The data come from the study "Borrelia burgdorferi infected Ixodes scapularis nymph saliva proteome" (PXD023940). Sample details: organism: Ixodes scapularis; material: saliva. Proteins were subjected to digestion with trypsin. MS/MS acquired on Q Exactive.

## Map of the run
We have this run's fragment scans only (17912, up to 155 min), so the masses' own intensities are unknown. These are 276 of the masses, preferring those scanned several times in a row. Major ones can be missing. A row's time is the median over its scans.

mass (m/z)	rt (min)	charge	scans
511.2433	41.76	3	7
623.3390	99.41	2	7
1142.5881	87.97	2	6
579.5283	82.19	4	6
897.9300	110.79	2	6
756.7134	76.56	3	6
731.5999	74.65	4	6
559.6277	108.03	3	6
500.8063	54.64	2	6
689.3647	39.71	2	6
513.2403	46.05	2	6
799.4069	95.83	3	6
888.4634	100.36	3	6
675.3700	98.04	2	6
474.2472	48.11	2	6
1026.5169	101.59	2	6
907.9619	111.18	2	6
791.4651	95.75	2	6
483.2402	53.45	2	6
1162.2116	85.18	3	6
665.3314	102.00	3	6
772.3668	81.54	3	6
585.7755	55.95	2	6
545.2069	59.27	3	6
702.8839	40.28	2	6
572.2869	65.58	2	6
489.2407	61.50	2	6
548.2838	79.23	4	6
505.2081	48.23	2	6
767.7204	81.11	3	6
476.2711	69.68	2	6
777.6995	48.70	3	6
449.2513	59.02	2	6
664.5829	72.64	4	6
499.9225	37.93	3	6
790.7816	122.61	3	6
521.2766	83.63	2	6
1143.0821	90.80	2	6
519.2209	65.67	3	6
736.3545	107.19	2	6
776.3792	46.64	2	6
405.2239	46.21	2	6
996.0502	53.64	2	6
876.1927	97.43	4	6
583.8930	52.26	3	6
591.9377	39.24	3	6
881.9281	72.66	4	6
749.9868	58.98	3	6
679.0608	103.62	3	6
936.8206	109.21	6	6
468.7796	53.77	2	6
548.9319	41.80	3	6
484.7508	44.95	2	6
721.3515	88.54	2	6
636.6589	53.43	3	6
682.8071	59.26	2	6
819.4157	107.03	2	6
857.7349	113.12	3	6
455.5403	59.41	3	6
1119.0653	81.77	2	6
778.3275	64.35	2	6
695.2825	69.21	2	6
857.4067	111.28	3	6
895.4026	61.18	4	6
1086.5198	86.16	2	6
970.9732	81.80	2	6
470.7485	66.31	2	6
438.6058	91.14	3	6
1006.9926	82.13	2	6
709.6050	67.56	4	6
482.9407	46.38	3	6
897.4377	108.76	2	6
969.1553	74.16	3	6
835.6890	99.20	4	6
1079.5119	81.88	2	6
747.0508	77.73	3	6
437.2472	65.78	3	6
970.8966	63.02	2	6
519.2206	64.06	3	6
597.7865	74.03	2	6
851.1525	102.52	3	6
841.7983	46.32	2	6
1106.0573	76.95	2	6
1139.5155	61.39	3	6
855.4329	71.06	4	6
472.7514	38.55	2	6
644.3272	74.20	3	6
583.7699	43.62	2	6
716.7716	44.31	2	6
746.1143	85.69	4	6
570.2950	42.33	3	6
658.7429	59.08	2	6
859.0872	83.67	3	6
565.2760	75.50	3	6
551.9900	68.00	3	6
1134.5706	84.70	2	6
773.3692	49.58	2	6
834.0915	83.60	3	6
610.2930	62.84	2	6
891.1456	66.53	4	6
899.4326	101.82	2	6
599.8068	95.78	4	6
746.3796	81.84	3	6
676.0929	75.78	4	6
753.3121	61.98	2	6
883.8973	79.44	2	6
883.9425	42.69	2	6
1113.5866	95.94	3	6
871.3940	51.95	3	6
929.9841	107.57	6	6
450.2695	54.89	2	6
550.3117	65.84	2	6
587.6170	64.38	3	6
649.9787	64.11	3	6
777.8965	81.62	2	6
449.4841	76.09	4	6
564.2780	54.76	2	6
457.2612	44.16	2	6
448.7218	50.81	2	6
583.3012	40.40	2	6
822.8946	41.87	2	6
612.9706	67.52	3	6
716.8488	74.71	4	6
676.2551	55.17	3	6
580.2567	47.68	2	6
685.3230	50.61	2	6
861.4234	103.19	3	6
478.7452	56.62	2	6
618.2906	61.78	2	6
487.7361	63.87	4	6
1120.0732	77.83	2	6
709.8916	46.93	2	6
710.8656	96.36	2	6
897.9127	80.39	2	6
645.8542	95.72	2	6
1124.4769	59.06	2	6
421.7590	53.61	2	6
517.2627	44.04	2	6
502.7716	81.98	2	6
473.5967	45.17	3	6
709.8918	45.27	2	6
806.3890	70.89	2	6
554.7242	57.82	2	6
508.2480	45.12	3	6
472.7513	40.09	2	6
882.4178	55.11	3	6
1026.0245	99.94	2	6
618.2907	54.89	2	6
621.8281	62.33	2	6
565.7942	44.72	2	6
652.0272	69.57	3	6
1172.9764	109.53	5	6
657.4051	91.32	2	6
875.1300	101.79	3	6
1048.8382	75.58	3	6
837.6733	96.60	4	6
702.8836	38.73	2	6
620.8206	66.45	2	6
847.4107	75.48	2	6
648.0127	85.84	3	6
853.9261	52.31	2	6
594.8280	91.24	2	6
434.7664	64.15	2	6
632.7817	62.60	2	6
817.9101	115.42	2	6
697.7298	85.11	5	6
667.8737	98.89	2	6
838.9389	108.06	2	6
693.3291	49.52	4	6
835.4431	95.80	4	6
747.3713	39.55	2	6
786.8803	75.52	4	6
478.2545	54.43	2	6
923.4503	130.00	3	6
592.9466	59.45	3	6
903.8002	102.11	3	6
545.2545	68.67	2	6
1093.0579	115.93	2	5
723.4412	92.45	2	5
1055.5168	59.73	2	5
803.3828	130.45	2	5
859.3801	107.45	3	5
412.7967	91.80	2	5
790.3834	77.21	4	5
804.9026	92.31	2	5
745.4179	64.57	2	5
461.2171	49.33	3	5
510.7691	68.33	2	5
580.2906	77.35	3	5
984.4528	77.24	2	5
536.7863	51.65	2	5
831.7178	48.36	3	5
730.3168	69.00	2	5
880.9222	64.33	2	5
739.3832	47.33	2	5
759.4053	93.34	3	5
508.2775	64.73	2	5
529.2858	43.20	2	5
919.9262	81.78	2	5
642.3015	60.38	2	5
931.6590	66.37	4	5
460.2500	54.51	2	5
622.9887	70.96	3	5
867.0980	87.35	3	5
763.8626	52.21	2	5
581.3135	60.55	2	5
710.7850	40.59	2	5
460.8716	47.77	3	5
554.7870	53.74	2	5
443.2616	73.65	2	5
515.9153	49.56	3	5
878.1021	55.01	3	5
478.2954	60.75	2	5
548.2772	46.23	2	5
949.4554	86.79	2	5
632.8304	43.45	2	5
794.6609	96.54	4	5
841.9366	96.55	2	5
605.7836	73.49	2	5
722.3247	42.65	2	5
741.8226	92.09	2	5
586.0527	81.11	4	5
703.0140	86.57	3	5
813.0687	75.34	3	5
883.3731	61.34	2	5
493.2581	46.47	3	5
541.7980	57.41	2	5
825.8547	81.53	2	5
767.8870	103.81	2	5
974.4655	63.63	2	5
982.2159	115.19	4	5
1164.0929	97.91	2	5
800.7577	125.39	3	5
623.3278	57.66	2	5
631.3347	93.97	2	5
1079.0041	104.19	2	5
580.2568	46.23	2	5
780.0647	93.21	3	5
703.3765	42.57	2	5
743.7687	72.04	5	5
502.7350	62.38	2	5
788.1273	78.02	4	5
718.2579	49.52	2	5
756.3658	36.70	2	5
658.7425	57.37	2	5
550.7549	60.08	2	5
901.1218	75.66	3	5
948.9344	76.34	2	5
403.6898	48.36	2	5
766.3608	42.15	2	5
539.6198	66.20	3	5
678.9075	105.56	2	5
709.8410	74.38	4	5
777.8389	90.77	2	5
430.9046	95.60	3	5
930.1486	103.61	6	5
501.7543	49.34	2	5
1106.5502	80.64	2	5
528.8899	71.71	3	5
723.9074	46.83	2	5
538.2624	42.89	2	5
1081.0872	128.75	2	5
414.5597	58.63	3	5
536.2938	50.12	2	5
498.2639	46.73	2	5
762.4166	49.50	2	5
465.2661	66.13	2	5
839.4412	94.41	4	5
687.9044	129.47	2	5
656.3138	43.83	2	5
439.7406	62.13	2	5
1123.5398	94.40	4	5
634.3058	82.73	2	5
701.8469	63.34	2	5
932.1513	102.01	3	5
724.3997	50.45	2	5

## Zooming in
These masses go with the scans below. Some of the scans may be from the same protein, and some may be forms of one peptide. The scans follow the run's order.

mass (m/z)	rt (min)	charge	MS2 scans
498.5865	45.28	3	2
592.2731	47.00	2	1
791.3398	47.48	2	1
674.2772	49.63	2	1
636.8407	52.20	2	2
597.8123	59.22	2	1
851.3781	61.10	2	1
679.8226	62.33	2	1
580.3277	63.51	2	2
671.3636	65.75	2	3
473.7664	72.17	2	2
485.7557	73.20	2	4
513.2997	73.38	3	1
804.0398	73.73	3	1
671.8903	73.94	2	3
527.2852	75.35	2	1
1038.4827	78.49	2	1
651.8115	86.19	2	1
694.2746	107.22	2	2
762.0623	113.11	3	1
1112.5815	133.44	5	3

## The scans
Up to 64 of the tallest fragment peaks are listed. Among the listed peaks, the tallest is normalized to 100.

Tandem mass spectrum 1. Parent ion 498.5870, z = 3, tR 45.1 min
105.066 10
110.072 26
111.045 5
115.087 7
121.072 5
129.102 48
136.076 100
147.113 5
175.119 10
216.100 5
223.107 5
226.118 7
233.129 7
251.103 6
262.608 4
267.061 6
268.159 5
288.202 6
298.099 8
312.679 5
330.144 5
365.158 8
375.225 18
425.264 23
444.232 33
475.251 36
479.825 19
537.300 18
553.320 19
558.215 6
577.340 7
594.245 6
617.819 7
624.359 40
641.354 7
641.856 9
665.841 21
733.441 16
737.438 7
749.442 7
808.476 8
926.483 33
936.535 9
Call: YPC[+57.0215]HQALAQHLR (75%) or something unlisted (25%)
Identified fragments:
105.066 10 ?
110.072 26 H immonium
111.045 5 ?
115.087 7 ?
121.072 5 ?
129.102 48 ?
136.076 100 Y immonium
147.113 5 ?
175.119 10 y1+
216.100 5 ?
223.107 5 ?
226.118 7 ?
233.129 7 a2+
251.103 6 ?
262.608 4 ?
267.061 6 ?
268.159 5 ?
288.202 6 y2+
298.099 8 ?
312.679 5 y5++
330.144 5 ?
365.158 8 ?
375.225 18 ?
425.264 23 y3+
444.232 33 y11+++
475.251 36 ?
479.825 19 ?
537.300 18 y9++
553.320 19 y4+
558.215 6 b4+
577.340 7 ?
594.245 6 int. PC[+57.0215]HQA
617.819 7 ?
624.359 40 y5+
641.354 7 ?
641.856 9 ?
665.841 21 y11++
733.441 16 ?
737.438 7 y6+
749.442 7 ?
808.476 8 y7+
926.483 33 ?
936.535 9 y8+

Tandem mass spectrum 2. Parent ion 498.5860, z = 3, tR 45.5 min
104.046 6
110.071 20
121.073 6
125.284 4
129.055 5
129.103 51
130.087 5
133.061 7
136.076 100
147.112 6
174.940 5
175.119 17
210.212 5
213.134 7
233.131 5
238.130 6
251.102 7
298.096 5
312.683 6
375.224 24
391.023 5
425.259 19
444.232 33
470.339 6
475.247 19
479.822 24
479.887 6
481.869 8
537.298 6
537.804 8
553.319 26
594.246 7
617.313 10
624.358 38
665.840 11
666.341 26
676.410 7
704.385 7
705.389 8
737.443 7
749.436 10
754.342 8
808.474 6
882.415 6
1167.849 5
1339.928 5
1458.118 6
Call: YPC[+57.0215]HQALAQHLR (75%) or something unlisted (25%)
Identified fragments:
104.046 6 ?
110.071 20 H immonium
121.073 6 ?
125.284 4 ?
129.055 5 ?
129.103 51 ?
130.087 5 ?
133.061 7 ?
136.076 100 Y immonium
147.112 6 ?
174.940 5 ?
175.119 17 y1+
210.212 5 ?
213.134 7 y3++
233.131 5 a2+
238.130 6 ?
251.102 7 ?
298.096 5 int. C[+57.0215]H
312.683 6 y5++
375.224 24 ?
391.023 5 ?
425.259 19 y3+
444.232 33 y11+++
470.339 6 ?
475.247 19 ?
479.822 24 ?
479.887 6 ?
481.869 8 ?
537.298 6 y9++
537.804 8 ?
553.319 26 y4+
594.246 7 int. PC[+57.0215]HQA
617.313 10 y10++
624.358 38 y5+
665.840 11 y11++
666.341 26 ?
676.410 7 ?
704.385 7 ?
705.389 8 ?
737.443 7 y6+
749.436 10 ?
754.342 8 ?
808.474 6 y7+
882.415 6 ?
1167.849 5 ?
1339.928 5 ?
1458.118 6 ?

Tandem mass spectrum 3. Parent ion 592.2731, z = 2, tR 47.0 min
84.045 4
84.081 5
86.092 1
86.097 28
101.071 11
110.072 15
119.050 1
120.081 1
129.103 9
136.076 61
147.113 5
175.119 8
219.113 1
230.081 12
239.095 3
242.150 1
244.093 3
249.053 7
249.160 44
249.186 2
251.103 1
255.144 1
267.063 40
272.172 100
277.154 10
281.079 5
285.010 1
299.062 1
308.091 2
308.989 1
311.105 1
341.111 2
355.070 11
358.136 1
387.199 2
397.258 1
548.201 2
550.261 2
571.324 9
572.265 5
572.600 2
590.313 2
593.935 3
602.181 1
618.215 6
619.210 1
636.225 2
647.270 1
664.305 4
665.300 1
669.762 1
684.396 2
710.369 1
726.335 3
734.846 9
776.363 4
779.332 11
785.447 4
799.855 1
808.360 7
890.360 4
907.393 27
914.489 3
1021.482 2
Call: YIQDNYDPR (99%)
From: Putative sodium/potassium-transporting atpase subunit beta (A0A4D5RV21)
Identified fragments:
84.045 4 Q-NH3 immonium
84.081 5 ?
86.092 1 ?
86.097 28 L/I immonium
101.071 11 Q immonium
110.072 15 ?
119.050 1 ?
120.081 1 ?
129.103 9 ?
136.076 61 Y immonium
147.113 5 ?
175.119 8 y1+
219.113 1 ?
230.081 12 ?
239.095 3 ?
242.150 1 int. IQ
244.093 3 int. QD
249.053 7 ?
249.160 44 a2+
249.186 2 ?
251.103 1 ?
255.144 1 y2-NH3+
267.063 40 ?
272.172 100 y2+
277.154 10 b2+
281.079 5 ?
285.010 1 ?
299.062 1 ?
308.091 2 ?
308.989 1 ?
311.105 1 ?
341.111 2 ?
355.070 11 ?
358.136 1 int. QDN
387.199 2 y3+
397.258 1 ?
548.201 2 ?
550.261 2 y4+
571.324 9 ?
572.265 5 ?
572.600 2 ?
590.313 2 ?
593.935 3 ?
602.181 1 ?
618.215 6 ?
619.210 1 ?
636.225 2 ?
647.270 1 ?
664.305 4 y5+
665.300 1 ?
669.762 1 ?
684.396 2 ?
710.369 1 ?
726.335 3 ?
734.846 9 ?
776.363 4 ?
779.332 11 y6+
785.447 4 ?
799.855 1 ?
808.360 7 ?
890.360 4 y7-NH3+
907.393 27 y7+
914.489 3 ?
1021.482 2 ?

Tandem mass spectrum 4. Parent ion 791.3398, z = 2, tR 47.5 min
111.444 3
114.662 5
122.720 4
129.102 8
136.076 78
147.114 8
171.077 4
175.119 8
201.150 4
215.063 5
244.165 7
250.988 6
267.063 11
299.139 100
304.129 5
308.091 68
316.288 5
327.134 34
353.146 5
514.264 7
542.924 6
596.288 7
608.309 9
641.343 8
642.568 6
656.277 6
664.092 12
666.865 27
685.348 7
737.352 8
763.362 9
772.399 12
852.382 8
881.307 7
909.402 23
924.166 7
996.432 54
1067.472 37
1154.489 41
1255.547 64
Call: YYTSASGDETC[+57.0215]SLK (99%)
From: Heat shock protein 83 (IscW_ISCW014265, B7QI01)
Identified fragments:
111.444 3 ?
114.662 5 ?
122.720 4 ?
129.102 8 y1-H2O+
136.076 78 Y immonium
147.114 8 y1+
171.077 4 ?
175.119 8 ?
201.150 4 ?
215.063 5 ?
244.165 7 ?
250.988 6 ?
267.063 11 ?
299.139 100 a2+
304.129 5 ?
308.091 68 ?
316.288 5 ?
327.134 34 b2+
353.146 5 ?
514.264 7 ?
542.924 6 ?
596.288 7 ?
608.309 9 y5+
641.343 8 ?
642.568 6 ?
656.277 6 ?
664.092 12 ?
666.865 27 ?
685.348 7 ?
737.352 8 y6+
763.362 9 ?
772.399 12 ?
852.382 8 y7+
881.307 7 ?
909.402 23 y8+
924.166 7 ?
996.432 54 y9+
1067.472 37 y10+
1154.489 41 y11+
1255.547 64 y12+

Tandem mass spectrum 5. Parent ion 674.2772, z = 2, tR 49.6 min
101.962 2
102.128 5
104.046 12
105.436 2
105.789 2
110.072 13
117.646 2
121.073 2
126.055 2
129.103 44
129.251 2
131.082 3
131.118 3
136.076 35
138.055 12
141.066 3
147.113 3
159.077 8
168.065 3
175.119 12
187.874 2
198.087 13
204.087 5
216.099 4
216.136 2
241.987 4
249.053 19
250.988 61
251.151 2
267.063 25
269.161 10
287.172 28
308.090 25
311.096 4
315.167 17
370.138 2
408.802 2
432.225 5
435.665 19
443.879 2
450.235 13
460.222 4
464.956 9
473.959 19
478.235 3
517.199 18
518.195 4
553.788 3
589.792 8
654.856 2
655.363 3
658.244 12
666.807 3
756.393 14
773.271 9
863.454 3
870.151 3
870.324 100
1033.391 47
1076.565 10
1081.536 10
Call: GTGVYPDC[+57.0215]C[+57.0215]YR (99%)
From: Putative 8.9 kDa protein (A0A4D5RMR8)
Identified fragments:
101.962 2 ?
102.128 5 ?
104.046 12 ?
105.436 2 ?
105.789 2 ?
110.072 13 ?
117.646 2 ?
121.073 2 ?
126.055 2 ?
129.103 44 ?
129.251 2 ?
131.082 3 a2+
131.118 3 ?
136.076 35 Y immonium
138.055 12 ?
141.066 3 b2-H2O+
147.113 3 ?
159.077 8 b2+
168.065 3 ?
175.119 12 y1+
187.874 2 ?
198.087 13 b3-H2O+
204.087 5 ?
216.099 4 b3+
216.136 2 ?
241.987 4 ?
249.053 19 ?
250.988 61 ?
251.151 2 ?
267.063 25 ?
269.161 10 ?
287.172 28 a4+
308.090 25 ?
311.096 4 ?
315.167 17 b4+
370.138 2 ?
408.802 2 ?
432.225 5 ?
435.665 19 y6++
443.879 2 ?
450.235 13 a5+
460.222 4 b5-H2O+
464.956 9 ?
473.959 19 ?
478.235 3 b5+
517.199 18 y7++
518.195 4 ?
553.788 3 ?
589.792 8 ?
654.856 2 ?
655.363 3 ?
658.244 12 y4+
666.807 3 ?
756.393 14 ?
773.271 9 y5+
863.454 3 ?
870.151 3 ?
870.324 100 y6+
1033.391 47 y7+
1076.565 10 ?
1081.536 10 ?

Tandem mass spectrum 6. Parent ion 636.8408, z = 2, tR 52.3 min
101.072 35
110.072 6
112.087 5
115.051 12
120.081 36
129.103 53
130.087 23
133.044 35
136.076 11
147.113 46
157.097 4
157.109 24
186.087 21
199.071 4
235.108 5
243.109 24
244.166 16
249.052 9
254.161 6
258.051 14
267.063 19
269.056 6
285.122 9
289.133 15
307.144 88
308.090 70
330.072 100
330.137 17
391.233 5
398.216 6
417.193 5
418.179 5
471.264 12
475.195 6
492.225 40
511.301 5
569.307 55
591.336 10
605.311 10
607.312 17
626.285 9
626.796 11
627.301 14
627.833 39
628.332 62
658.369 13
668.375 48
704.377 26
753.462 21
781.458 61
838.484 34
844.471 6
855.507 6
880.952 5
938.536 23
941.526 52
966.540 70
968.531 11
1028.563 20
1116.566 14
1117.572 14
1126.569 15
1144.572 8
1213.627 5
Call: RPSLDVIGQC[+57.0215]K (99%)
From: Histidine-rich glycoprotein (HRG, Q28640, Oryctolagus cuniculus)
Identified fragments:
101.072 35 Q immonium
110.072 6 ?
112.087 5 R-NH3 immonium
115.051 12 ?
120.081 36 ?
129.103 53 y1-H2O+
130.087 23 y1-NH3+
133.044 35 C(cam) immonium
136.076 11 ?
147.113 46 y1+
157.097 4 ?
157.109 24 ?
186.087 21 int. GQ
199.071 4 ?
235.108 5 ?
243.109 24 ?
244.166 16 ?
249.052 9 ?
254.161 6 b2+
258.051 14 ?
267.063 19 ?
269.056 6 ?
285.122 9 ?
289.133 15 y2-H2O+
307.144 88 y2+
308.090 70 ?
330.072 100 ?
330.137 17 ?
391.233 5 b7++
398.216 6 ?
417.193 5 y3-H2O+
418.179 5 y3-NH3+
471.264 12 ?
475.195 6 y4-NH3+
492.225 40 y4+
511.301 5 ?
569.307 55 b5+
591.336 10 ?
605.311 10 y5+
607.312 17 ?
626.285 9 ?
626.796 11 ?
627.301 14 ?
627.833 39 precursor-H2O++
628.332 62 precursor-NH3++
658.369 13 ?
668.375 48 b6+
704.377 26 y6+
753.462 21 a7+
781.458 61 b7+
838.484 34 b8+
844.471 6 ?
855.507 6 ?
880.952 5 ?
938.536 23 ?
941.526 52 ?
966.540 70 b9+
968.531 11 ?
1028.563 20 ?
1116.566 14 y10+
1117.572 14 y10+ isotope
1126.569 15 b10+
1144.572 8 ?
1213.627 5 ?

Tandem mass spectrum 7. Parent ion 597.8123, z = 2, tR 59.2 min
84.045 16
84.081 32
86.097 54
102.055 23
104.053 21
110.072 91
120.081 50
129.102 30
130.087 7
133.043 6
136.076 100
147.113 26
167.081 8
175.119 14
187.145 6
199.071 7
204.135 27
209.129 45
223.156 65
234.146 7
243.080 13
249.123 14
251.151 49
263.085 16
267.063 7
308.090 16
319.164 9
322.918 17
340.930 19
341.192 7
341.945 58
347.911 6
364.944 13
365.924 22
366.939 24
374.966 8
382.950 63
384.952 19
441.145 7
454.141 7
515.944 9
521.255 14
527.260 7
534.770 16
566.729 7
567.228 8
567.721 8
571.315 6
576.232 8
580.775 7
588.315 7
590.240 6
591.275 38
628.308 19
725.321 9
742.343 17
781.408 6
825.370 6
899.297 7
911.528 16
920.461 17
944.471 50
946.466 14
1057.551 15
Call: HIYFITGESK (99%)
From: Heat shock protein 83 (IscW_ISCW014265, B7QI01)
Identified fragments:
84.045 16 E-H2O immonium
84.081 32 K-NH3 immonium
86.097 54 L/I immonium
102.055 23 E immonium
104.053 21 ?
110.072 91 H immonium
120.081 50 F immonium
129.102 30 y1-H2O+
130.087 7 y1-NH3+
133.043 6 ?
136.076 100 Y immonium
147.113 26 y1+
167.081 8 ?
175.119 14 ?
187.145 6 ?
199.071 7 ?
204.135 27 ?
209.129 45 ?
223.156 65 a2+
234.146 7 y2+
243.080 13 ?
249.123 14 ?
251.151 49 b2+
263.085 16 ?
267.063 7 ?
308.090 16 ?
319.164 9 ?
322.918 17 ?
340.930 19 ?
341.192 7 ?
341.945 58 ?
347.911 6 ?
364.944 13 ?
365.924 22 ?
366.939 24 ?
374.966 8 ?
382.950 63 ?
384.952 19 ?
441.145 7 ?
454.141 7 ?
515.944 9 ?
521.255 14 y5+
527.260 7 ?
534.770 16 ?
566.729 7 ?
567.228 8 ?
567.721 8 ?
571.315 6 ?
576.232 8 ?
580.775 7 ?
588.315 7 ?
590.240 6 ?
591.275 38 ?
628.308 19 ?
725.321 9 ?
742.343 17 ?
781.408 6 y7+
825.370 6 ?
899.297 7 ?
911.528 16 ?
920.461 17 ?
944.471 50 y8+
946.466 14 ?
1057.551 15 y9+

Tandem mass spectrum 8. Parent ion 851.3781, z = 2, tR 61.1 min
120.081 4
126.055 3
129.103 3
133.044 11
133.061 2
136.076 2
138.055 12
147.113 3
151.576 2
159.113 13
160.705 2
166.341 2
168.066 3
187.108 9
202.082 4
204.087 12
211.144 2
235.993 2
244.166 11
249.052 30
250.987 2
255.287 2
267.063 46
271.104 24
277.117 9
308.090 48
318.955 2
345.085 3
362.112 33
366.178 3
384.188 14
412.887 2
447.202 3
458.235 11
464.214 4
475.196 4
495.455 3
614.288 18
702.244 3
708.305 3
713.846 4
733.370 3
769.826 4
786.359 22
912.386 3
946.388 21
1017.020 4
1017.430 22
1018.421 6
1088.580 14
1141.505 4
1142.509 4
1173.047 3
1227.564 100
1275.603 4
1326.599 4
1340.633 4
Call: SNC[+57.0215]LPIAC[+57.0215]PAC[+57.0215]PEGR (99%)
From: Hemolectin, putative (IscW_ISCW001097, B7P6X9)
Identified fragments:
120.081 4 ?
126.055 3 ?
129.103 3 ?
133.044 11 C(cam) immonium
133.061 2 ?
136.076 2 ?
138.055 12 ?
147.113 3 ?
151.576 2 ?
159.113 13 ?
160.705 2 ?
166.341 2 ?
168.066 3 ?
187.108 9 ?
202.082 4 b2+
204.087 12 ?
211.144 2 int. LP
235.993 2 ?
244.166 11 ?
249.052 30 ?
250.987 2 ?
255.287 2 ?
267.063 46 ?
271.104 24 ?
277.117 9 ?
308.090 48 ?
318.955 2 ?
345.085 3 b3-NH3+
362.112 33 b3+
366.178 3 ?
384.188 14 ?
412.887 2 ?
447.202 3 a4+
458.235 11 y4+
464.214 4 ?
475.196 4 b4+
495.455 3 ?
614.288 18 y11++
702.244 3 ?
708.305 3 ?
713.846 4 ?
733.370 3 ?
769.826 4 ?
786.359 22 y7+
912.386 3 ?
946.388 21 y8+
1017.020 4 ?
1017.430 22 y9+
1018.421 6 ?
1088.580 14 ?
1141.505 4 ?
1142.509 4 ?
1173.047 3 ?
1227.564 100 y11+
1275.603 4 ?
1326.599 4 ?
1340.633 4 y12+

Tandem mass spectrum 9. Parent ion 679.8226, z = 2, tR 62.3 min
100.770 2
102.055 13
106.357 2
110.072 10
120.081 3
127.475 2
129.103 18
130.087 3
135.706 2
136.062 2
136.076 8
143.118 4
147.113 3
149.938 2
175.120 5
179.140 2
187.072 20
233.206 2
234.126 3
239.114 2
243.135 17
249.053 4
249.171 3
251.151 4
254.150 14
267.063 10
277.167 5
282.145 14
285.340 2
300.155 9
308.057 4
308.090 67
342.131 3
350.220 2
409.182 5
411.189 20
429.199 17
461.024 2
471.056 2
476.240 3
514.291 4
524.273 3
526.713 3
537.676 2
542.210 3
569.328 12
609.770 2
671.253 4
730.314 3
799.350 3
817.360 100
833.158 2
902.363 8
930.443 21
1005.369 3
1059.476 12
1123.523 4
Call: EGLELPEGEEEK (65%) or EGLELPEDEAEK (20%) or something unlisted (15%)
Different peptides fit this precursor.
Identified fragments for the leading candidate:
100.770 2 ?
102.055 13 a1+
106.357 2 ?
110.072 10 ?
120.081 3 ?
127.475 2 ?
129.103 18 y1-H2O+
130.087 3 y1-NH3+
135.706 2 ?
136.062 2 ?
136.076 8 ?
143.118 4 ?
147.113 3 y1+
149.938 2 ?
175.120 5 ?
179.140 2 ?
187.072 20 b2+
233.206 2 ?
234.126 3 ?
239.114 2 ?
243.135 17 int. LE
249.053 4 ?
249.171 3 ?
251.151 4 ?
254.150 14 ?
267.063 10 ?
277.167 5 ?
282.145 14 b3-H2O+
285.340 2 ?
300.155 9 b3+
308.057 4 ?
308.090 67 ?
342.131 3 ?
350.220 2 ?
409.182 5 y7++
411.189 20 b4-H2O+
429.199 17 b4+
461.024 2 ?
471.056 2 ?
476.240 3 ?
514.291 4 ?
524.273 3 b5-H2O+
526.713 3 ?
537.676 2 ?
542.210 3 int. PEGEE
569.328 12 ?
609.770 2 ?
671.253 4 int. PEGEEE
730.314 3 ?
799.350 3 y7-H2O+
817.360 100 y7+
833.158 2 ?
902.363 8 ?
930.443 21 y8+
1005.369 3 ?
1059.476 12 y9+
1123.523 4 ?

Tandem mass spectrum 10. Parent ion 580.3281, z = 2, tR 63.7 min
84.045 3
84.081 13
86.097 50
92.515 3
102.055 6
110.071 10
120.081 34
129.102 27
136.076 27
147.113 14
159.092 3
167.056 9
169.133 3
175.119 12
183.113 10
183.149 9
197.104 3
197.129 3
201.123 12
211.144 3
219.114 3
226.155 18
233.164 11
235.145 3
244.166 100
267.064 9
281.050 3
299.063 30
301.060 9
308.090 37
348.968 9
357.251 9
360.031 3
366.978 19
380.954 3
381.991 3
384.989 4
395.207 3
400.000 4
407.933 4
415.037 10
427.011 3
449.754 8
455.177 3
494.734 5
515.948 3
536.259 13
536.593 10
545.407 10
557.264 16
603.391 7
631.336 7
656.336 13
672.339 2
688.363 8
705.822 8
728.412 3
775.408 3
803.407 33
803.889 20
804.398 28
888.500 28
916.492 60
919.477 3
Call: GREVDVFLPK (99%)
From: Putative serine proteinase inhibitor (A0A4D5RV26)
Identified fragments:
84.045 3 E-H2O immonium
84.081 13 K-NH3 immonium
86.097 50 L/I immonium
92.515 3 ?
102.055 6 E immonium
110.071 10 ?
120.081 34 F immonium
129.102 27 y1-H2O+
136.076 27 ?
147.113 14 y1+
159.092 3 ?
167.056 9 ?
169.133 3 ?
175.119 12 ?
183.113 10 ?
183.149 9 int. LP-CO
197.104 3 b2-NH3+
197.129 3 ?
201.123 12 ?
211.144 3 int. LP
219.114 3 ?
226.155 18 y2-H2O+
233.164 11 ?
235.145 3 ?
244.166 100 y2+
267.064 9 ?
281.050 3 ?
299.063 30 ?
301.060 9 ?
308.090 37 ?
348.968 9 ?
357.251 9 y3+
360.031 3 ?
366.978 19 ?
380.954 3 ?
381.991 3 ?
384.989 4 ?
395.207 3 ?
400.000 4 ?
407.933 4 ?
415.037 10 ?
427.011 3 ?
449.754 8 ?
455.177 3 ?
494.734 5 ?
515.948 3 ?
536.259 13 ?
536.593 10 ?
545.407 10 ?
557.264 16 b5+
603.391 7 y5+
631.336 7 ?
656.336 13 b6+
672.339 2 ?
688.363 8 ?
705.822 8 ?
728.412 3 ?
775.408 3 a7+
803.407 33 b7+
803.889 20 ?
804.398 28 ?
888.500 28 a8+
916.492 60 b8+
919.477 3 ?

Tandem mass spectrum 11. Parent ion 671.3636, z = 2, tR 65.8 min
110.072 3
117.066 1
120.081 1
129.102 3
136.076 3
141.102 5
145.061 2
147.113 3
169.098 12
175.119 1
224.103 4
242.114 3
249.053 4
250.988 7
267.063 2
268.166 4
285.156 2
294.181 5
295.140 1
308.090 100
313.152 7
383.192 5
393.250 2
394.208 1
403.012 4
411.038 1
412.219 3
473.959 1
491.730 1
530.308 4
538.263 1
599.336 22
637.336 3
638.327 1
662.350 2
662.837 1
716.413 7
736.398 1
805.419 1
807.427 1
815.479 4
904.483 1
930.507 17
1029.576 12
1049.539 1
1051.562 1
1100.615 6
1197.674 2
Call: GSPAVDVSVHVFK (99%)
From: Transthyretin (TTR, P07489, Oryctolagus cuniculus)
Identified fragments:
110.072 3 H immonium
117.066 1 a2+
120.081 1 F immonium
129.102 3 y1-H2O+
136.076 3 ?
141.102 5 ?
145.061 2 b2+
147.113 3 y1+
169.098 12 ?
175.119 1 ?
224.103 4 b3-H2O+
242.114 3 b3+
249.053 4 ?
250.988 7 ?
267.063 2 ?
268.166 4 int. PAV
285.156 2 a4+
294.181 5 y2+
295.140 1 b4-H2O+
308.090 100 ?
313.152 7 b4+
383.192 5 int. PAVD
393.250 2 y3+
394.208 1 b5-H2O+
403.012 4 ?
411.038 1 ?
412.219 3 b5+
473.959 1 ?
491.730 1 ?
530.308 4 y4+
538.263 1 ?
599.336 22 y11++
637.336 3 ?
638.327 1 ?
662.350 2 ?
662.837 1 ?
716.413 7 y6+
736.398 1 ?
805.419 1 ?
807.427 1 ?
815.479 4 y7+
904.483 1 ?
930.507 17 y8+
1029.576 12 y9+
1049.539 1 ?
1051.562 1 ?
1100.615 6 y10+
1197.674 2 y11+

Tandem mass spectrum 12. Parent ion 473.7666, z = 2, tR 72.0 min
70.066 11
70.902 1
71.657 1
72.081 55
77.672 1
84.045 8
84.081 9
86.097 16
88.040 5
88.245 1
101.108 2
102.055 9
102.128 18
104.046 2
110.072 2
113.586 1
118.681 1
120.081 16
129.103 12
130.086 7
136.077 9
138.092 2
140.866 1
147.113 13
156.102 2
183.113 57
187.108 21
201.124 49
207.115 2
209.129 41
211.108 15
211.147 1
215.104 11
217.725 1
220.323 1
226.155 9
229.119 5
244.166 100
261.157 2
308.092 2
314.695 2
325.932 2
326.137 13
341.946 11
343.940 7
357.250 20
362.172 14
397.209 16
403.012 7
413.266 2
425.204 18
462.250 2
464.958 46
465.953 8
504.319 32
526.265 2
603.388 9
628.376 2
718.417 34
Compared with scan 10, the neutral mass is about 213.12 Da lighter. Shared peaks include scan 10's y1+, y2+, y3+ and y5+.
Call: EVDVFLPK (99%)
From: Putative serine proteinase inhibitor (A0A4D5RV26)
Identified fragments:
70.066 11 P immonium
70.902 1 ?
71.657 1 ?
72.081 55 V immonium
77.672 1 ?
84.045 8 E-H2O immonium
84.081 9 K-NH3 immonium
86.097 16 L/I immonium
88.040 5 D immonium
88.245 1 ?
101.108 2 K immonium
102.055 9 a1+
102.128 18 ?
104.046 2 ?
110.072 2 ?
113.586 1 ?
118.681 1 ?
120.081 16 F immonium
129.103 12 y1-H2O+
130.086 7 y1-NH3+
136.077 9 ?
138.092 2 ?
140.866 1 ?
147.113 13 y1+
156.102 2 ?
183.113 57 ?
187.108 21 int. VD-CO
201.124 49 a2+
207.115 2 ?
209.129 41 ?
211.108 15 b2-H2O+
211.147 1 ?
215.104 11 int. VD
217.725 1 ?
220.323 1 ?
226.155 9 y2-H2O+
229.119 5 b2+
244.166 100 y2+
261.157 2 ?
308.092 2 ?
314.695 2 ?
325.932 2 ?
326.137 13 b3-H2O+
341.946 11 ?
343.940 7 ?
357.250 20 y3+
362.172 14 int. DVF
397.209 16 ?
403.012 7 ?
413.266 2 ?
425.204 18 b4-H2O+
462.250 2 ?
464.958 46 ?
465.953 8 ?
504.319 32 y4+
526.265 2 ?
603.388 9 y5+
628.376 2 ?
718.417 34 y6+

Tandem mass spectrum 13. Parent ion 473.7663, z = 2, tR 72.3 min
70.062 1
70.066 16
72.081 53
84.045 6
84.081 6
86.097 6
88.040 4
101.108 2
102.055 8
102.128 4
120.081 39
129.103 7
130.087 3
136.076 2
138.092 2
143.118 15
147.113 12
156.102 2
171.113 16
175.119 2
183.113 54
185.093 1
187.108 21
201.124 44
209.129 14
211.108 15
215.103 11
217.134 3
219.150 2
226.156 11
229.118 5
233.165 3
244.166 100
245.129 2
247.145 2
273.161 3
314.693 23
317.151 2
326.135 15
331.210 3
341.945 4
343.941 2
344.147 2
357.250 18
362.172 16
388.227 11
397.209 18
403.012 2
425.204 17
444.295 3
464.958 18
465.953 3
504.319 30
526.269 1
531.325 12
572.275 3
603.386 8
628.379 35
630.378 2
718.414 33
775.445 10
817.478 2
Same precursor as scan 12 and at about the same time. The peaks in common include that scan's b2+, y1+, y2+, y3+, y4+, y5+ and y6+.
Call: EVDVFLPK (99%)
From: Putative serine proteinase inhibitor (A0A4D5RV26)
Identified fragments:
70.062 1 ?
70.066 16 P immonium
72.081 53 V immonium
84.045 6 E-H2O immonium
84.081 6 K-NH3 immonium
86.097 6 L/I immonium
88.040 4 D immonium
101.108 2 K immonium
102.055 8 a1+
102.128 4 ?
120.081 39 F immonium
129.103 7 y1-H2O+
130.087 3 y1-NH3+
136.076 2 ?
138.092 2 ?
143.118 15 ?
147.113 12 y1+
156.102 2 ?
171.113 16 ?
175.119 2 ?
183.113 54 ?
185.093 1 ?
187.108 21 int. VD-CO
201.124 44 a2+
209.129 14 ?
211.108 15 b2-H2O+
215.103 11 int. VD
217.134 3 ?
219.150 2 int. VF-CO
226.156 11 y2-H2O+
229.118 5 b2+
233.165 3 ?
244.166 100 y2+
245.129 2 ?
247.145 2 int. VF
273.161 3 ?
314.693 23 ?
317.151 2 ?
326.135 15 b3-H2O+
331.210 3 ?
341.945 4 ?
343.941 2 ?
344.147 2 b3+
357.250 18 y3+
362.172 16 int. DVF
388.227 11 ?
397.209 18 ?
403.012 2 ?
425.204 17 b4-H2O+
444.295 3 ?
464.958 18 ?
465.953 3 ?
504.319 30 y4+
526.269 1 ?
531.325 12 ?
572.275 3 b5-H2O+
603.386 8 y5+
628.379 35 ?
630.378 2 ?
718.414 33 y6+
775.445 10 ?
817.478 2 y7+

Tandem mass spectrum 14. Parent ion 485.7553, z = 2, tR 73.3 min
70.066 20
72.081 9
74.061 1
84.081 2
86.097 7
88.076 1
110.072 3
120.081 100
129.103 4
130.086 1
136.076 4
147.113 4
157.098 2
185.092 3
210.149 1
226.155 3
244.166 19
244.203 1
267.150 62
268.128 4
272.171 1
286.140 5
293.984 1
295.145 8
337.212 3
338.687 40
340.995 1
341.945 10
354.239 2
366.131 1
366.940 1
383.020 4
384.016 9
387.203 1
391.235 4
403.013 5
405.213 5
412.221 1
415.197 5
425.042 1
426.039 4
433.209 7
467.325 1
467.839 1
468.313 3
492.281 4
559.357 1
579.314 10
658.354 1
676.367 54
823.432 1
Call: FFPSTFPK (99%)
From: Histidine-rich glycoprotein (HRG, Q28640, Oryctolagus cuniculus)
Identified fragments:
70.066 20 P immonium
72.081 9 ?
74.061 1 T immonium
84.081 2 K-NH3 immonium
86.097 7 ?
88.076 1 ?
110.072 3 ?
120.081 100 F immonium
129.103 4 y1-H2O+
130.086 1 y1-NH3+
136.076 4 ?
147.113 4 y1+
157.098 2 int. PS-CO
185.092 3 int. PS
210.149 1 ?
226.155 3 y2-H2O+
244.166 19 y2+
244.203 1 ?
267.150 62 a2+
268.128 4 int. PST-H2O
272.171 1 ?
286.140 5 int. PST
293.984 1 ?
295.145 8 b2+
337.212 3 ?
338.687 40 y6++
340.995 1 ?
341.945 10 ?
354.239 2 ?
366.131 1 ?
366.940 1 ?
383.020 4 ?
384.016 9 ?
387.203 1 ?
391.235 4 y3+
403.013 5 ?
405.213 5 ?
412.221 1 y7++
415.197 5 ?
425.042 1 ?
426.039 4 ?
433.209 7 int. FPST
467.325 1 ?
467.839 1 ?
468.313 3 ?
492.281 4 y4+
559.357 1 ?
579.314 10 y5+
658.354 1 y6-H2O+
676.367 54 y6+
823.432 1 y7+

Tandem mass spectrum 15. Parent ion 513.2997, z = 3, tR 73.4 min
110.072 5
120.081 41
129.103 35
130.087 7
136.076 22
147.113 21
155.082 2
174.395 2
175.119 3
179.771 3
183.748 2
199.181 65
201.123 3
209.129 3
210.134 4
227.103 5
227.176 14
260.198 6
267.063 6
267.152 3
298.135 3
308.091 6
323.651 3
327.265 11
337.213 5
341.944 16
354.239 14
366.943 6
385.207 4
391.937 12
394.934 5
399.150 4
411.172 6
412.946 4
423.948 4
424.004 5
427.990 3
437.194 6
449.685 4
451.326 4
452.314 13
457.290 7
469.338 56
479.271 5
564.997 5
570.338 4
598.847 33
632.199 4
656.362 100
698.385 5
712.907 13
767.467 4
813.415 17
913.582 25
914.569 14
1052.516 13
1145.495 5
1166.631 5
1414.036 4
Call: LIDGPEPLKDSLLK (99%)
From: Hemolectin, putative (IscW_ISCW001097, B7P6X9)
Identified fragments:
110.072 5 ?
120.081 41 ?
129.103 35 y1-H2O+
130.087 7 y1-NH3+
136.076 22 ?
147.113 21 y1+
155.082 2 int. GP
174.395 2 ?
175.119 3 ?
179.771 3 ?
183.748 2 ?
199.181 65 a2+
201.123 3 int. SL
209.129 3 ?
210.134 4 ?
227.103 5 int. PE
227.176 14 b2+
260.198 6 y2+
267.063 6 ?
267.152 3 ?
298.135 3 ?
308.091 6 ?
323.651 3 ?
327.265 11 ?
337.213 5 ?
341.944 16 ?
354.239 14 ?
366.943 6 ?
385.207 4 ?
391.937 12 ?
394.934 5 ?
399.150 4 int. DGPE
411.172 6 ?
412.946 4 ?
423.948 4 ?
424.004 5 ?
427.990 3 ?
437.194 6 ?
449.685 4 ?
451.326 4 ?
452.314 13 ?
457.290 7 y8++
469.338 56 ?
479.271 5 ?
564.997 5 ?
570.338 4 y10++
598.847 33 y11++
632.199 4 ?
656.362 100 y12++
698.385 5 ?
712.907 13 y13++
767.467 4 ?
813.415 17 ?
913.582 25 y8+
914.569 14 ?
1052.516 13 ?
1145.495 5 ?
1166.631 5 ?
1414.036 4 ?

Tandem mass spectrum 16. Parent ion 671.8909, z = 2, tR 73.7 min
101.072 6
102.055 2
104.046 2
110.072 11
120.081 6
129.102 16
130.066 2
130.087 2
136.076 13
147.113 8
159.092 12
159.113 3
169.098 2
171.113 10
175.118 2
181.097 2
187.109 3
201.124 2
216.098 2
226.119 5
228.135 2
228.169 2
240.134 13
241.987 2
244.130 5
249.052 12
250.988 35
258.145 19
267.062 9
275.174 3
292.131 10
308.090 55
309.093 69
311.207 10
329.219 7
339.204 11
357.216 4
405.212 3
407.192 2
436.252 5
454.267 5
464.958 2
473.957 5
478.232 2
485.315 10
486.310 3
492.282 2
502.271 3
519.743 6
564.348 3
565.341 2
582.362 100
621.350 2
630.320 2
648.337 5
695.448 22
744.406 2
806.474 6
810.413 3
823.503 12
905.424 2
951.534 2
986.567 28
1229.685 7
Call: IGSVYQLPPLQK (99%)
From: Histidine-rich glycoprotein (HRG, Q28640, Oryctolagus cuniculus)
Identified fragments:
101.072 6 Q immonium
102.055 2 ?
104.046 2 ?
110.072 11 ?
120.081 6 ?
129.102 16 y1-H2O+
130.066 2 ?
130.087 2 y1-NH3+
136.076 13 Y immonium
147.113 8 y1+
159.092 12 ?
159.113 3 int. SV-CO
169.098 2 int. SV-H2O
171.113 10 b2+
175.118 2 ?
181.097 2 ?
187.109 3 int. SV
201.124 2 ?
216.098 2 ?
226.119 5 int. GSV-H2O
228.135 2 ?
228.169 2 ?
240.134 13 b3-H2O+
241.987 2 ?
244.130 5 int. GSV
249.052 12 ?
250.988 35 ?
258.145 19 b3+
267.062 9 ?
275.174 3 y2+
292.131 10 int. YQ
308.090 55 ?
309.093 69 ?
311.207 10 ?
329.219 7 a4+
339.204 11 b4-H2O+
357.216 4 b4+
405.212 3 int. YQL
407.192 2 int. GSVY
436.252 5 int. QLPP
454.267 5 ?
464.958 2 ?
473.957 5 ?
478.232 2 int. SVYQ
485.315 10 y4+
486.310 3 ?
492.282 2 ?
502.271 3 b5-H2O+
519.743 6 ?
564.348 3 ?
565.341 2 y5-NH3+
582.362 100 y5+
621.350 2 ?
630.320 2 b6-H2O+
648.337 5 b6+
695.448 22 y6+
744.406 2 ?
806.474 6 y7-NH3+
810.413 3 ?
823.503 12 y7+
905.424 2 ?
951.534 2 ?
986.567 28 y8+
1229.685 7 y11+

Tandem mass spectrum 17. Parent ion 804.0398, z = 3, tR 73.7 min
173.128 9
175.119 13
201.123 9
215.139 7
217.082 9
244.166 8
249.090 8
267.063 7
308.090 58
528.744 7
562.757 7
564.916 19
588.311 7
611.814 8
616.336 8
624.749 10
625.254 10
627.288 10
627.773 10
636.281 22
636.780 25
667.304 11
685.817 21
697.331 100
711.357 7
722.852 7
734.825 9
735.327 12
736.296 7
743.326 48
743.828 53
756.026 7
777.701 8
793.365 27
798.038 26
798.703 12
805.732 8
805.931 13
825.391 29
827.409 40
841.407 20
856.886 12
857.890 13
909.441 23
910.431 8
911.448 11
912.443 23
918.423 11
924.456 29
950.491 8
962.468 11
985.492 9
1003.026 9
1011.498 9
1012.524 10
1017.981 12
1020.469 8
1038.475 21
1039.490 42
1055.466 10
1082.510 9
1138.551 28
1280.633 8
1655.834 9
Call: EDLFRPC[+57.0215]HSEVDVQPFYDR selected as M+1 (90%)
From: Hemolectin, putative (IscW_ISCW001097, B7P6X9)
Identified fragments:
173.128 9 ?
175.119 13 y1+
201.123 9 ?
215.139 7 ?
217.082 9 a2+
244.166 8 ?
249.090 8 ?
267.063 7 ?
308.090 58 ?
528.744 7 ?
562.757 7 b9-H2O++
564.916 19 ?
588.311 7 ?
611.814 8 ?
616.336 8 ?
624.749 10 ?
625.254 10 ?
627.288 10 ?
627.773 10 b10-NH3++
636.281 22 b10++
636.780 25 b10++ isotope
667.304 11 ?
685.817 21 b11++
697.331 100 y5+
711.357 7 ?
722.852 7 ?
734.825 9 b12-NH3++
735.327 12 b12-NH3++ isotope
736.296 7 ?
743.326 48 b12++
743.828 53 b12++ isotope
756.026 7 ?
777.701 8 ?
793.365 27 ?
798.038 26 precursor-NH3+++
798.703 12 ?
805.732 8 ?
805.931 13 ?
825.391 29 y6+
827.409 40 ?
841.407 20 ?
856.886 12 b14++
857.890 13 ?
909.441 23 ?
910.431 8 ?
911.448 11 ?
912.443 23 ?
918.423 11 b7+
924.456 29 y7+
950.491 8 ?
962.468 11 ?
985.492 9 ?
1003.026 9 ?
1011.498 9 ?
1012.524 10 ?
1017.981 12 ?
1020.469 8 ?
1038.475 21 ?
1039.490 42 y8+
1055.466 10 b8+
1082.510 9 ?
1138.551 28 y9+
1280.633 8 ?
1655.834 9 ?

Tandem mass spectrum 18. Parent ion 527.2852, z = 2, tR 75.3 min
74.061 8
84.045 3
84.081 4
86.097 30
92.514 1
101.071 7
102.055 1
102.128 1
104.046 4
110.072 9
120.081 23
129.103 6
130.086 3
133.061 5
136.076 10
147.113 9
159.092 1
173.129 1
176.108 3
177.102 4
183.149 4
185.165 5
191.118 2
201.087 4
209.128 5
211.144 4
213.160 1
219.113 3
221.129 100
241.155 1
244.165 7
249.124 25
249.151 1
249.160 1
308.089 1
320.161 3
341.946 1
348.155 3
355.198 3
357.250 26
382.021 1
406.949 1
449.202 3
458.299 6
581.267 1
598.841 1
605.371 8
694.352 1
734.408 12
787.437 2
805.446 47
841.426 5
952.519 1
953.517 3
Call: TFAEFTPLK (99%)
From: Putative cystatin type 1 (A0A4D5RX94)
Identified fragments:
74.061 8 a1+
84.045 3 E-H2O immonium
84.081 4 K-NH3 immonium
86.097 30 L/I immonium
92.514 1 ?
101.071 7 ?
102.055 1 E immonium
102.128 1 ?
104.046 4 ?
110.072 9 ?
120.081 23 F immonium
129.103 6 y1-H2O+
130.086 3 y1-NH3+
133.061 5 ?
136.076 10 ?
147.113 9 y1+
159.092 1 ?
173.129 1 ?
176.108 3 ?
177.102 4 ?
183.149 4 int. PL-CO
185.165 5 ?
191.118 2 int. FA-CO
201.087 4 int. AE
209.128 5 ?
211.144 4 int. PL
213.160 1 ?
219.113 3 int. FA
221.129 100 a2+
241.155 1 ?
244.165 7 ?
249.124 25 b2+
249.151 1 ?
249.160 1 ?
308.089 1 ?
320.161 3 b3+
341.946 1 ?
348.155 3 int. FAE
355.198 3 ?
357.250 26 y3+
382.021 1 ?
406.949 1 ?
449.202 3 b4+
458.299 6 y4+
581.267 1 ?
598.841 1 ?
605.371 8 y5+
694.352 1 ?
734.408 12 y6+
787.437 2 y7-H2O+
805.446 47 y7+
841.426 5 ?
952.519 1 y8+
953.517 3 ?

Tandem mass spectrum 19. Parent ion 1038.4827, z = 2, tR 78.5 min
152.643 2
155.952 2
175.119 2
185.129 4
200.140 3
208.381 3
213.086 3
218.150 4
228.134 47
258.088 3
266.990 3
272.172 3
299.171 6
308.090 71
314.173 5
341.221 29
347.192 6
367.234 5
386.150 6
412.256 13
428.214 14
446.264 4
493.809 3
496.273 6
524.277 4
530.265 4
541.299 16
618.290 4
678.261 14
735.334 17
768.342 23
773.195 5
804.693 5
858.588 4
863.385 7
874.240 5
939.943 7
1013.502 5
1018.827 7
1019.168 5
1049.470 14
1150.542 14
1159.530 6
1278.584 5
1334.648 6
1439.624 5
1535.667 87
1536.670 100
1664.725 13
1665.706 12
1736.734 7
Call: LNLAEPC[+57.0215]QTWQC[+57.0215]EVEAK (99%)
From: Putative 8.9 kDa protein (A0A4D5RMR8)
Identified fragments:
152.643 2 ?
155.952 2 ?
175.119 2 ?
185.129 4 int. LA
200.140 3 a2+
208.381 3 ?
213.086 3 ?
218.150 4 y2+
228.134 47 b2+
258.088 3 ?
266.990 3 ?
272.172 3 ?
299.171 6 int. NLA
308.090 71 ?
314.173 5 int. LAE
341.221 29 b3+
347.192 6 y3+
367.234 5 ?
386.150 6 int. PC[+57.0215]Q
412.256 13 b4+
428.214 14 int. NLAE
446.264 4 y4+
493.809 3 ?
496.273 6 ?
524.277 4 b5-NH3+
530.265 4 ?
541.299 16 b5+
618.290 4 ?
678.261 14 ?
735.334 17 y6+
768.342 23 y12++
773.195 5 ?
804.693 5 ?
858.588 4 ?
863.385 7 y7+
874.240 5 ?
939.943 7 ?
1013.502 5 ?
1018.827 7 ?
1019.168 5 ?
1049.470 14 y8+
1150.542 14 y9+
1159.530 6 ?
1278.584 5 y10+
1334.648 6 ?
1439.624 5 ?
1535.667 87 y12+
1536.670 100 y12+ isotope
1664.725 13 y13+
1665.706 12 ?
1736.734 7 ?

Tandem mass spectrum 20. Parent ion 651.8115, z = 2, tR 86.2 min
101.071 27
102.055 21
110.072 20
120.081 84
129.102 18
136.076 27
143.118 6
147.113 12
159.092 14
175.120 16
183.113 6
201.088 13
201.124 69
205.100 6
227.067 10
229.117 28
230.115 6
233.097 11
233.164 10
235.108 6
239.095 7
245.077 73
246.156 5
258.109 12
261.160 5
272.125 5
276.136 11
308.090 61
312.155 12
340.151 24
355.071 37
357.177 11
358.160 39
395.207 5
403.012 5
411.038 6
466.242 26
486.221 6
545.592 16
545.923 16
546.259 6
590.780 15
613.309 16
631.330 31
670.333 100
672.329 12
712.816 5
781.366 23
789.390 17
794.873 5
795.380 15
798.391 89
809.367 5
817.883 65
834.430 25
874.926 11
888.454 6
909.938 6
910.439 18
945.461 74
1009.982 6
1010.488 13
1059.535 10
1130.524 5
Call: EDLFQGFGYAR (99%)
From: Serpin-4, putative (IscW_ISCW023622, B7QL33)
Identified fragments:
101.071 27 Q immonium
102.055 21 a1+
110.072 20 ?
120.081 84 F immonium
129.102 18 ?
136.076 27 Y immonium
143.118 6 ?
147.113 12 ?
159.092 14 ?
175.120 16 y1+
183.113 6 ?
201.088 13 ?
201.124 69 int. DL-CO
205.100 6 ?
227.067 10 b2-H2O+
229.117 28 int. DL
230.115 6 ?
233.097 11 ?
233.164 10 int. LF-CO
235.108 6 int. YA
239.095 7 ?
245.077 73 b2+
246.156 5 y2+
258.109 12 ?
261.160 5 int. LF
272.125 5 ?
276.136 11 int. FQ
308.090 61 ?
312.155 12 ?
340.151 24 b3-H2O+
355.071 37 ?
357.177 11 ?
358.160 39 b3+
395.207 5 ?
403.012 5 ?
411.038 6 ?
466.242 26 y4+
486.221 6 ?
545.592 16 ?
545.923 16 ?
546.259 6 ?
590.780 15 ?
613.309 16 y5+
631.330 31 ?
670.333 100 y6+
672.329 12 ?
712.816 5 ?
781.366 23 y7-NH3+
789.390 17 ?
794.873 5 ?
795.380 15 ?
798.391 89 y7+
809.367 5 ?
817.883 65 ?
834.430 25 ?
874.926 11 ?
888.454 6 ?
909.938 6 ?
910.439 18 ?
945.461 74 y8+
1009.982 6 ?
1010.488 13 ?
1059.535 10 ?
1130.524 5 ?

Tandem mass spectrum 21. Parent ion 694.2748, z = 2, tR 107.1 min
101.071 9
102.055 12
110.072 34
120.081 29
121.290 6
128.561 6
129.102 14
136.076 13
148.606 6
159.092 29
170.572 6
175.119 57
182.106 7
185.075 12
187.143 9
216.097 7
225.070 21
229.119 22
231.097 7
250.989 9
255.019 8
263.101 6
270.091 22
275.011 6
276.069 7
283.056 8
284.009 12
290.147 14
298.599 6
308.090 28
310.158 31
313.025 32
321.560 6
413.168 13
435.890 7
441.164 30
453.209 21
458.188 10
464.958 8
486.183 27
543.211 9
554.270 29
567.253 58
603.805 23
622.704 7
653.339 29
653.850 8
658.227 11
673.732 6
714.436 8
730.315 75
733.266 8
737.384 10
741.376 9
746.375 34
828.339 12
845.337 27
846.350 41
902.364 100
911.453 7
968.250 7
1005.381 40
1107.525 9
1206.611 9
Call: unknown

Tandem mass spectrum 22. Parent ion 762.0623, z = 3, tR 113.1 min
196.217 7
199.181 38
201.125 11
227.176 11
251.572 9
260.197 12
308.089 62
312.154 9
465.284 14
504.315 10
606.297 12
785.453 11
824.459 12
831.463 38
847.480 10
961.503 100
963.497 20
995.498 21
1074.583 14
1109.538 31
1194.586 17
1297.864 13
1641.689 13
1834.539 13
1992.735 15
Call: none found

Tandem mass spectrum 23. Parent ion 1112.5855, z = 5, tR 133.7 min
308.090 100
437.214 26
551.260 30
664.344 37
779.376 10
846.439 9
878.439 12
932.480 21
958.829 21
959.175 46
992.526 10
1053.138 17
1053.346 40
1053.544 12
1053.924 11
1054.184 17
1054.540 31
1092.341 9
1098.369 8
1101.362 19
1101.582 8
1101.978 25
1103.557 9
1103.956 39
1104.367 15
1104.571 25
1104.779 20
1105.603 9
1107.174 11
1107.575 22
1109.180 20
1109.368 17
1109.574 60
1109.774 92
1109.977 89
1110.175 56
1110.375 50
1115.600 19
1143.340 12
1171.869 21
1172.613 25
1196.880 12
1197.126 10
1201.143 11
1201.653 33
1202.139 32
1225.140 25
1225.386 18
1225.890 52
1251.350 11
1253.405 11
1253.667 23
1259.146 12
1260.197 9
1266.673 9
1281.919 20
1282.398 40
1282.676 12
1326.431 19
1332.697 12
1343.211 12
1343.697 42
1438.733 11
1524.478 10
Call: not identified

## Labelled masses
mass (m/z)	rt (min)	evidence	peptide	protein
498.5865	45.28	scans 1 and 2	YPC[+57.0215]HQALAQHLR (uncertain)	-
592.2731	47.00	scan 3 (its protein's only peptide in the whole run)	YIQDNYDPR	Putative sodium/potassium-transporting atpase subunit beta (A0A4D5RV21) (rests on one peptide)
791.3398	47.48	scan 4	YYTSASGDETC[+57.0215]SLK	Heat shock protein 83 (B7QI01)
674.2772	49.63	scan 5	GTGVYPDC[+57.0215]C[+57.0215]YR	Putative 8.9 kDa protein (A0A4D5RMR8)
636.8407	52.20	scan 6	RPSLDVIGQC[+57.0215]K	HRG
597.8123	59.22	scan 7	HIYFITGESK	Heat shock protein 83 (B7QI01)
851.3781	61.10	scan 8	SNC[+57.0215]LPIAC[+57.0215]PAC[+57.0215]PEGR	Hemolectin, putative (B7P6X9)
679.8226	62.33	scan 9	EGLELPEGEEEK (uncertain)	-
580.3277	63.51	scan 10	GREVDVFLPK	Putative serine proteinase inhibitor (A0A4D5RV26)
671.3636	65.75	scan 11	GSPAVDVSVHVFK	TTR
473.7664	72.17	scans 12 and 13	EVDVFLPK	Putative serine proteinase inhibitor (A0A4D5RV26)
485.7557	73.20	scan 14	FFPSTFPK	HRG
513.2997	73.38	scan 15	LIDGPEPLKDSLLK	Hemolectin, putative (B7P6X9)
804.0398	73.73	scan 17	EDLFRPC[+57.0215]HSEVDVQPFYDR selected as M+1	Hemolectin, putative (B7P6X9)
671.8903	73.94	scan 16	IGSVYQLPPLQK	HRG
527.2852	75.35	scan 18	TFAEFTPLK	Putative cystatin type 1 (A0A4D5RX94)
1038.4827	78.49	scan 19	LNLAEPC[+57.0215]QTWQC[+57.0215]EVEAK	Putative 8.9 kDa protein (A0A4D5RMR8)
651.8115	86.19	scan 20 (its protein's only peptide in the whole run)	EDLFQGFGYAR	Serpin-4, putative (B7QL33) (rests on one peptide)
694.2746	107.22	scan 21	unlabelled	-
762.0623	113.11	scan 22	unlabelled	-
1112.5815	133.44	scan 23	unlabelled	-

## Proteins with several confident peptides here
- Scans 4 and 7: 2 peptides of Heat shock protein 83 (IscW_ISCW014265, B7QI01). These scans cover residues 460-473 and 485-494 of its 731 residues.
- Scans 5 and 19: 2 peptides of Putative 8.9 kDa protein (A0A4D5RMR8). These scans cover residues 50-66 and 87-97 of its 101 residues.
- Scans 6, 14 and 16: 3 peptides of Histidine-rich glycoprotein (HRG, Q28640, Oryctolagus cuniculus). These scans cover residues 86-96, 456-467 and 519-526 of its 526 residues.
- Scans 8, 15 and 17: 3 peptides of Hemolectin, putative (IscW_ISCW001097, B7P6X9). These scans cover residues 351-369, 1222-1235 and 1629-1643 of its 2842 residues.
- Scans 10, 12 and 13: 2 peptides of Putative serine proteinase inhibitor (A0A4D5RV26). These scans cover residues 107-116 of its 221 residues.